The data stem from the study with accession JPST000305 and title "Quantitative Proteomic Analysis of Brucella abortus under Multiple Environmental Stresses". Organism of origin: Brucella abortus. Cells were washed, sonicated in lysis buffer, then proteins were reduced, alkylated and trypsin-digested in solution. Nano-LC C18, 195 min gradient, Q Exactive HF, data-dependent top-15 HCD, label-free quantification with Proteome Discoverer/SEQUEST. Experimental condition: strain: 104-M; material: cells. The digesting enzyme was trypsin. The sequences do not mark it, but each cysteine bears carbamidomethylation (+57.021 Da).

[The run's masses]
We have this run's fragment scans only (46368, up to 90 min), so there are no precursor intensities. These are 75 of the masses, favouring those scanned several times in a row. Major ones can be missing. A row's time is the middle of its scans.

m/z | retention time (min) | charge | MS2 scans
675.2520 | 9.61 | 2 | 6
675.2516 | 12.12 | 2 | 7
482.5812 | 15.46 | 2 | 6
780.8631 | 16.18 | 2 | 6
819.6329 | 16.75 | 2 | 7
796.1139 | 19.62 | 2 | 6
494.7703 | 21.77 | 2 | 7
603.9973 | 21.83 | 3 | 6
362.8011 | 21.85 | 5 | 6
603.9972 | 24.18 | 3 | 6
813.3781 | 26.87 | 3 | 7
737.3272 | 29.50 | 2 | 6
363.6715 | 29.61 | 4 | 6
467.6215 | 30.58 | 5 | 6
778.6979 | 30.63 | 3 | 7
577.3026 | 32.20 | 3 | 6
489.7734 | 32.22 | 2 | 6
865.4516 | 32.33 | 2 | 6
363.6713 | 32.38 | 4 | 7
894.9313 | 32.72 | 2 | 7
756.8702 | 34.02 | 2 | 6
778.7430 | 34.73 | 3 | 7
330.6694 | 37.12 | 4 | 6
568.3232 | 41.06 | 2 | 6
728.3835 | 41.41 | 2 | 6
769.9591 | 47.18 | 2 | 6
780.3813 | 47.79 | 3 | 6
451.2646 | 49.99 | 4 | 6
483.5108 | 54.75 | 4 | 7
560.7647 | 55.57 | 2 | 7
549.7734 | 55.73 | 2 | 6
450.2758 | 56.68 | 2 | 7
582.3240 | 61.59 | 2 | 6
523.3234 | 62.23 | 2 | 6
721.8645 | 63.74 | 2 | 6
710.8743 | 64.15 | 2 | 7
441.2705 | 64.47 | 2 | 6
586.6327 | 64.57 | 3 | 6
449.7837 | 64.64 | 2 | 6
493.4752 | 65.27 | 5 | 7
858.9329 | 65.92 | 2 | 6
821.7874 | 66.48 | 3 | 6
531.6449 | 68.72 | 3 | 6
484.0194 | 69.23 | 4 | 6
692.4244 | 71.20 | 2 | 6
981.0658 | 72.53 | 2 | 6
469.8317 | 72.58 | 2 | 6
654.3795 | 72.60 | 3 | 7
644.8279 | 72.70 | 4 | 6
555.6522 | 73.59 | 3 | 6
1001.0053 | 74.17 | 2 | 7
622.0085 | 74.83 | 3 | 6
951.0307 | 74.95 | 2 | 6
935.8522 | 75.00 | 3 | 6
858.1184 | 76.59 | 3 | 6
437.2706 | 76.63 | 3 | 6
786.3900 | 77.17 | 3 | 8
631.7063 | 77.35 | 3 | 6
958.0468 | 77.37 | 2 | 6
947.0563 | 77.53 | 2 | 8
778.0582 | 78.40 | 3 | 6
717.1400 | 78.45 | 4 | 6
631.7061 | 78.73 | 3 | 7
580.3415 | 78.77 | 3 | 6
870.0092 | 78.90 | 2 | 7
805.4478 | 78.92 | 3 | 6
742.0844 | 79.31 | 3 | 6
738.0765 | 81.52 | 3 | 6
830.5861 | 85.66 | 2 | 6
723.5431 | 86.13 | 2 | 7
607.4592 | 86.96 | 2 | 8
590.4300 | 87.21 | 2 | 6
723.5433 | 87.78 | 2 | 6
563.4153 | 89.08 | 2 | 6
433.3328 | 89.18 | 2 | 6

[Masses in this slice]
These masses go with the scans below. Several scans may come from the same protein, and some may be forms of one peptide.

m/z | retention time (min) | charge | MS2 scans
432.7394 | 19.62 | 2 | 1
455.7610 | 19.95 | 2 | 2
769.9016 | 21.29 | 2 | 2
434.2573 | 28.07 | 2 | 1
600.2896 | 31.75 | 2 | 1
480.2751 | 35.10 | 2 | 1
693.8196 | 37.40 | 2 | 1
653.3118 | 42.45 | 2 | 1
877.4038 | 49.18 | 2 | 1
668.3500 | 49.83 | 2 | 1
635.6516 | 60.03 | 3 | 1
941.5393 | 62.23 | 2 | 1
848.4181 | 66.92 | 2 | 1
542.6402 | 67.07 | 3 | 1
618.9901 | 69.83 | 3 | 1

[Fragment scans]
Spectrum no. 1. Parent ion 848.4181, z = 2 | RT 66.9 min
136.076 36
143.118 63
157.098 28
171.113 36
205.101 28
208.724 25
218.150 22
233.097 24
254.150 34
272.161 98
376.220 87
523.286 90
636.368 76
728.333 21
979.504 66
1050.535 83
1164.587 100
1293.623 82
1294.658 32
Top hit: GLTMENADDILFGTAK (99%)
From: DNA-binding transcriptional regulator NtrC (BruAb2_0082, Q57A01)
Annotation: 218.15 -> y2, 376.22 -> y4, 523.29 -> y5, 636.37 -> y6, 979.50 -> y9, 1050.54 -> y10, 1164.59 -> y11, 1293.62 -> y12, 171.11 -> b2, 272.16 -> b3, 254.15 -> b3-H2O, 143.12 -> a2, 205.10 -> int. TM-CO, 233.10 -> int. TM

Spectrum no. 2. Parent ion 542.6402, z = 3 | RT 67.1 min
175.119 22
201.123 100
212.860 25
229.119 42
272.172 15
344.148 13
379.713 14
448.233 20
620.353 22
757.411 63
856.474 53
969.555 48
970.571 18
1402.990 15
Top hit: VEDISILVHQFAVR (99%)
From: DNA-binding transcriptional regulator NtrC (BruAb2_0082, Q57A01)
Annotation: 175.12 -> y1, 620.35 -> y5, 757.41 -> y6, 856.47 -> y7, 969.56 -> y8, 229.12 -> b2, 344.15 -> b3, 201.12 -> a2

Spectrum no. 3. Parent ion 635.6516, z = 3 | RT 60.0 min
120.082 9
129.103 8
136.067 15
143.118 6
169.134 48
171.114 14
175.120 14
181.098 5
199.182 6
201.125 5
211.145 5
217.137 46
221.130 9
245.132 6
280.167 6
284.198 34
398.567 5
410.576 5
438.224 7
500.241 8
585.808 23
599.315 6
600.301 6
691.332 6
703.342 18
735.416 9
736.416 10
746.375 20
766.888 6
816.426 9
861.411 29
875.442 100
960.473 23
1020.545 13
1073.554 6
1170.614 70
Top hit: IMTSSSQPLVDFVHMGR (99%)
From: DNA-binding transcriptional regulator NtrC (BruAb2_0082, Q57A01)
Annotation: 175.12 -> y1, 500.24 -> y4, 599.32 -> y5, 746.38 -> y6, 861.41 -> y7, 960.47 -> y8, 1073.55 -> y9, 1170.61 -> y10, 585.81 -> y10²⁺, 245.13 -> b2, 217.14 -> a2, 211.15 -> int. PL, 120.08 -> imm(F)

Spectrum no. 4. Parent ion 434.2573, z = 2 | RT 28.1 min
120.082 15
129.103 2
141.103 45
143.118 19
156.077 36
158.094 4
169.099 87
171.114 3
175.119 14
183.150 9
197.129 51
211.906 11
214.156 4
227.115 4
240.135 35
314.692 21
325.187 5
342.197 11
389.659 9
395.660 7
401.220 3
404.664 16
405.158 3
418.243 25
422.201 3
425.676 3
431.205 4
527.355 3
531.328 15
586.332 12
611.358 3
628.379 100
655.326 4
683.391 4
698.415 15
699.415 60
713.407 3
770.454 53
Top hit: PAAPLSVGR (99%)
From: DNA-binding transcriptional regulator NtrC (BruAb2_0082, Q57A01)
Annotation: 175.12 -> y1, 418.24 -> y4, 531.33 -> y5, 628.38 -> y6, 314.69 -> y6²⁺, 699.42 -> y7, 770.45 -> y8, 169.10 -> b2, 240.14 -> b3, 158.09 -> y1-NH3, 401.22 -> y4-NH3, 611.36 -> y6-NH3, 141.10 -> a2

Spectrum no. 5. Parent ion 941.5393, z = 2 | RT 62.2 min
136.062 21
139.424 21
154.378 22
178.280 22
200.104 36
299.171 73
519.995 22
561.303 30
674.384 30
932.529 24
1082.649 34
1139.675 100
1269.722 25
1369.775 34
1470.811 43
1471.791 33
Top hit: QAVLTTEGPVLVLAGAGTGK (90%)
From: DNA 3'-5' helicase (BruAb1_1408, Q57C96)
Annotation: 561.30 -> y7, 674.38 -> y8, 1082.65 -> y12, 1139.68 -> y13, 1369.78 -> y15, 1470.81 -> y16, 200.10 -> b2, 299.17 -> b3, 932.53 -> prec-H2O²⁺

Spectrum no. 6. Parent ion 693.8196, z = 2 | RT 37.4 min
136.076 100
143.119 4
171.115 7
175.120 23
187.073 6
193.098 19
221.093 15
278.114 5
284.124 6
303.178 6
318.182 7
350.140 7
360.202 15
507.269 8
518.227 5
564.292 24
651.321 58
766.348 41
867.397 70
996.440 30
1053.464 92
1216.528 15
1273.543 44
Top hit: IGYGETDSGFGAGR (99%)
From: DNA 3'-5' helicase (BruAb1_1408, Q57C96)
Annotation: 175.12 -> y1, 303.18 -> y3, 360.20 -> y4, 507.27 -> y5, 564.29 -> y6, 651.32 -> y7, 766.35 -> y8, 867.40 -> y9, 996.44 -> y10, 1053.46 -> y11, 1216.53 -> y12, 1273.54 -> y13, 171.12 -> b2, 518.23 -> y11-H2O²⁺, 143.12 -> a2, 187.07 -> int. GE, 193.10 -> int. GY-CO, 221.09 -> int. GY, 278.11 -> int. GYG, 136.08 -> imm(Y)

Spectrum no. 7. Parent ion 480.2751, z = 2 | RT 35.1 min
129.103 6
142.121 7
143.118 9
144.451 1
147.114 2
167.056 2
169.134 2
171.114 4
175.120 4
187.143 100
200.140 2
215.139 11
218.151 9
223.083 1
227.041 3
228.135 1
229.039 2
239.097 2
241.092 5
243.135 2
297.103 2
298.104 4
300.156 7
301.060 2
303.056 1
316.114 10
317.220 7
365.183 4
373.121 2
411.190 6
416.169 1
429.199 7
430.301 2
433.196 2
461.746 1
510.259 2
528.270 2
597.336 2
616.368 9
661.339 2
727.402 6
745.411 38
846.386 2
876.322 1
Top hit: TIEGELVAK (99%)
From: DNA 3'-5' helicase (BruAb1_1408, Q57C96)
Annotation: 147.11 -> y1, 218.15 -> y2, 317.22 -> y3, 430.30 -> y4, 616.37 -> y6, 745.41 -> y7, 215.14 -> b2, 129.10 -> y1-H2O, 200.14 -> y2-H2O, 727.40 -> y7-H2O, 187.14 -> a2, 143.12 -> int. VA-CO, 171.11 -> int. VA, 243.14 -> int. IE, 298.10 -> int. EGE-H2O, 300.16 -> int. IEG, 316.11 -> int. EGE, 429.20 -> int. IEGE

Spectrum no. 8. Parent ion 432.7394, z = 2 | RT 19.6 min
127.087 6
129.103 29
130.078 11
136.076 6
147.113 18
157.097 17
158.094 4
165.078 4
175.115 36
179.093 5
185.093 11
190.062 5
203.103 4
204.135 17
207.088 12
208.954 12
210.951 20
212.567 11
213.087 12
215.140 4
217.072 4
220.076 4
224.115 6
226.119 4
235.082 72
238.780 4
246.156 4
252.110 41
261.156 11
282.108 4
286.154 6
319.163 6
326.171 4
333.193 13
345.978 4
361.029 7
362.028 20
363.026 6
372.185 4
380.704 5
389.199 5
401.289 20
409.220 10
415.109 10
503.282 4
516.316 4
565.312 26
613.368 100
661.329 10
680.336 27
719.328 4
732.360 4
Top hit: NHPDILR (85%)
From: DNA 3'-5' helicase (BruAb1_1408, Q57C96)
Annotation: 401.29 -> y3, 516.32 -> y4, 613.37 -> y5, 252.11 -> b2, 158.09 -> y1-NH3, 235.08 -> b2-NH3, 224.12 -> a2, 326.17 -> int. PDI

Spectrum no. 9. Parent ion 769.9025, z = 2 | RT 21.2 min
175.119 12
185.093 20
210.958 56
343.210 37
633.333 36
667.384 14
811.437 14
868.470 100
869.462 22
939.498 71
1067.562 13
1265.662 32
Top hit: TTAPTQAGGSPVQPAR (99%)
From: DNA 3'-5' helicase (BruAb1_1408, Q57C96)
Annotation: 175.12 -> y1, 343.21 -> y3, 667.38 -> y6, 811.44 -> y8, 868.47 -> y9, 939.50 -> y10, 1067.56 -> y11, 1265.66 -> y13, 633.33 -> y13²⁺, 185.09 -> b2-H2O

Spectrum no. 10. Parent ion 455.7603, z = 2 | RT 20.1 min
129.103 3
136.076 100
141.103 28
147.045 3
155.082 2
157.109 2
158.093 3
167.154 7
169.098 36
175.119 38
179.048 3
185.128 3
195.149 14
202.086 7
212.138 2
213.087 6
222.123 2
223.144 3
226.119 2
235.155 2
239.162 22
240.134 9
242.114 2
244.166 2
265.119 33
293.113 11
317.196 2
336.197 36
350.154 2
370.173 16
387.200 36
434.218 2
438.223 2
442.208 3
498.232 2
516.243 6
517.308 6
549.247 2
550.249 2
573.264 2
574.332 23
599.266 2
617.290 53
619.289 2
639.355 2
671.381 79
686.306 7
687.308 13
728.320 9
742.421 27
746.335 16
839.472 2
Top hit: APAPGSIAAR (99%)
From: DNA 3'-5' helicase (BruAb1_1408, Q57C96)
Annotation: 175.12 -> y1, 317.20 -> y3, 517.31 -> y5, 574.33 -> y6, 671.38 -> y7, 336.20 -> y7²⁺, 742.42 -> y8, 839.47 -> y9, 169.10 -> b2, 240.13 -> b3, 157.11 -> y1-H2O, 158.09 -> y1-NH3, 222.12 -> b3-H2O, 141.10 -> a2, 212.14 -> a3, 155.08 -> int. PG, 185.13 -> int. IA, 226.12 -> int. APG, 242.11 -> int. PGS

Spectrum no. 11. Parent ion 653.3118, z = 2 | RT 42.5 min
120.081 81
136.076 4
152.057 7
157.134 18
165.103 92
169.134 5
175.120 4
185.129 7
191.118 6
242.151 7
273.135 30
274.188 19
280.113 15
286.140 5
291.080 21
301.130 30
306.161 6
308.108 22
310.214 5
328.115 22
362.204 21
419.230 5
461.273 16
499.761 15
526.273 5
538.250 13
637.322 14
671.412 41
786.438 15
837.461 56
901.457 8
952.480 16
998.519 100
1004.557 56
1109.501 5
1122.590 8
Top hit: FCPDDPIVSAGK (99%)
From: DNA-binding transcriptional regulator NtrC (BruAb2_0082, Q57A01)
Annotation: 362.20 -> y4, 461.27 -> y5, 671.41 -> y7, 786.44 -> y8, 901.46 -> y9, 998.52 -> y10, 499.76 -> y10²⁺, 308.11 -> b2, 280.11 -> a2, 310.21 -> int. PIV, 328.12 -> int. PDD, 538.25 -> int. PDDPI, 637.32 -> int. PDDPIV, 120.08 -> imm(F)
Looks chimeric with: AIGLDPTLHDVR (2+), giving 175.12 -> y1, 185.13 -> b2, 242.15 -> b3, 274.19 -> y2, 526.27 -> y4, 837.46 -> y7, 1122.59 -> y10

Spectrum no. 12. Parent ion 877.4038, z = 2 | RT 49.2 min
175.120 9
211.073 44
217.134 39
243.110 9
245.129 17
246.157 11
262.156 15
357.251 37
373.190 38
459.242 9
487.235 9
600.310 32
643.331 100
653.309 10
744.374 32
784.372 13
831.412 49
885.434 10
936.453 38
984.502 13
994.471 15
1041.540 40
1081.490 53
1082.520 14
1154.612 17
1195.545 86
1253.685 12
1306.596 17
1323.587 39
Top hit: ADPFQNSYSTPGWQR (99%)
From: DNA 3'-5' helicase (BruAb1_1408, Q57C96)
Annotation: 175.12 -> y1, 643.33 -> y5, 744.37 -> y6, 831.41 -> y7, 994.47 -> y8, 1081.49 -> y9, 1195.55 -> y10, 1323.59 -> y11, 784.37 -> y13²⁺, 1306.60 -> y11-NH3, 653.31 -> y11-H2O²⁺, 217.13 -> int. PF-CO, 243.11 -> int. QN, 245.13 -> int. PF

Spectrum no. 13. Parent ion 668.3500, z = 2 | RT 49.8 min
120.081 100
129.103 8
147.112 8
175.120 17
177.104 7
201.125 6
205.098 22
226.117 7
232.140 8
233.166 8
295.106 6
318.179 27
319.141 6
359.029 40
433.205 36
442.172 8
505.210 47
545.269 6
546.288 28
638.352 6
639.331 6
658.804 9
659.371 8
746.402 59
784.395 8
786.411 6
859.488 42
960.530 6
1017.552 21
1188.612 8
Top hit: FGNGTISLIDGNK (99%)
From: DNA 3'-5' helicase (BruAb1_1408, Q57C96)
Annotation: 147.11 -> y1, 318.18 -> y3, 433.21 -> y4, 546.29 -> y5, 659.37 -> y6, 746.40 -> y7, 859.49 -> y8, 960.53 -> y9, 1017.55 -> y10, 1188.61 -> y12, 205.10 -> b2, 319.14 -> b3, 129.10 -> y1-H2O, 177.10 -> a2, 201.13 -> int. IS, 120.08 -> imm(F)

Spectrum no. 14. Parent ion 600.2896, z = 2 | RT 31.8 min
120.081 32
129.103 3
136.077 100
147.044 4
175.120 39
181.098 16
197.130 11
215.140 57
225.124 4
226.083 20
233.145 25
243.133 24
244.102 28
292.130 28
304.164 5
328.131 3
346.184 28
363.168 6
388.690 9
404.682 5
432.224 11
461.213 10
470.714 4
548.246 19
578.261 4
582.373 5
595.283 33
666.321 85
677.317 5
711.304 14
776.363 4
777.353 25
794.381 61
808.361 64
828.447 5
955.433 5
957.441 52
Top hit: ELYQAYQER (99%)
From: DNA 3'-5' helicase (BruAb1_1408, Q57C96)
Annotation: 175.12 -> y1, 304.16 -> y2, 432.22 -> y3, 595.28 -> y4, 666.32 -> y5, 794.38 -> y6, 957.44 -> y7, 243.13 -> b2, 578.26 -> y4-NH3, 776.36 -> y6-H2O, 777.35 -> y6-NH3, 388.69 -> y6-H2O²⁺, 470.71 -> y7-NH3²⁺, 225.12 -> b2-H2O, 215.14 -> a2, 292.13 -> int. YQ, 363.17 -> int. YQA, 136.08 -> imm(Y)

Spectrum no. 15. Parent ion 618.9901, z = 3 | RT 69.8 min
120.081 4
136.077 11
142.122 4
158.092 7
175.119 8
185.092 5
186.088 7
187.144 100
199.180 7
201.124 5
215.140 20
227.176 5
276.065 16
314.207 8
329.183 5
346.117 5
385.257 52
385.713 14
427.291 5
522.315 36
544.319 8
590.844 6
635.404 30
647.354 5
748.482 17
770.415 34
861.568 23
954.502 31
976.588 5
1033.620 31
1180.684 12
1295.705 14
Top hit: TLNACDFGDLLLHPIR (99%)
From: DNA 3'-5' helicase (BruAb1_1408, Q57C96)
Annotation: 175.12 -> y1, 385.26 -> y3, 522.32 -> y4, 635.40 -> y5, 748.48 -> y6, 861.57 -> y7, 976.59 -> y8, 1033.62 -> y9, 1180.68 -> y10, 590.84 -> y10²⁺, 1295.71 -> y11, 215.14 -> b2, 329.18 -> b3, 158.09 -> y1-NH3, 187.14 -> a2, 186.09 -> int. NA, 276.07 -> int. CD, 346.12 -> int. NAC, 120.08 -> imm(F)
Looks chimeric with: IISLLLSYPSPELQAGR (3+), giving 227.18 -> b2, 314.21 -> b3, 427.29 -> b4, 544.32 -> y5, 770.42 -> y7, 954.50 -> y9

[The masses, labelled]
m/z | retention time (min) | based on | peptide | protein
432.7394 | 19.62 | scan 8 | NHPDILR | DNA 3'-5' helicase (Q57C96)
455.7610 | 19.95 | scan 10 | APAPGSIAAR | DNA 3'-5' helicase (Q57C96)
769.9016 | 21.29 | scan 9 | TTAPTQAGGSPVQPAR | DNA 3'-5' helicase (Q57C96)
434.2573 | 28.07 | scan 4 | PAAPLSVGR | DNA-binding transcriptional regulator NtrC (Q57A01)
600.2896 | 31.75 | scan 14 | ELYQAYQER | DNA 3'-5' helicase (Q57C96)
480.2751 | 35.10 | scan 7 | TIEGELVAK | DNA 3'-5' helicase (Q57C96)
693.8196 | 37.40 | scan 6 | IGYGETDSGFGAGR | DNA 3'-5' helicase (Q57C96)
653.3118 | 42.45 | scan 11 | FCPDDPIVSAGK | DNA-binding transcriptional regulator NtrC (Q57A01)
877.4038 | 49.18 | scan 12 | ADPFQNSYSTPGWQR | DNA 3'-5' helicase (Q57C96)
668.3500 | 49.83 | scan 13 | FGNGTISLIDGNK | DNA 3'-5' helicase (Q57C96)
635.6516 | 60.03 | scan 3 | IMTSSSQPLVDFVHMGR | DNA-binding transcriptional regulator NtrC (Q57A01)
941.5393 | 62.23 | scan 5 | QAVLTTEGPVLVLAGAGTGK | DNA 3'-5' helicase (Q57C96)
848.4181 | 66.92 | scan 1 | GLTMENADDILFGTAK | DNA-binding transcriptional regulator NtrC (Q57A01)
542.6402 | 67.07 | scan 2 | VEDISILVHQFAVR | DNA-binding transcriptional regulator NtrC (Q57A01)
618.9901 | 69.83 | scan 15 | TLNACDFGDLLLHPIR | DNA 3'-5' helicase (Q57C96)

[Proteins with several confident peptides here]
- Scans 1, 2, 3, 4 and 11: 5 peptides of DNA-binding transcriptional regulator NtrC (BruAb2_0082, Q57A01). These scans cover residues 203-230, 277-293, 316-329 and 403-411 of its 496 residues.
- Scans 5, 6, 7, 8, 9, 10, 12, 13, 14 and 15: 10 peptides of DNA 3'-5' helicase (BruAb1_1408, Q57C96). These scans cover residues 21-30, 54-73, 213-221, 224-239, 243-249, 285-300, 739-753, 777-790, 797-805 and 825-837 of its 858 residues.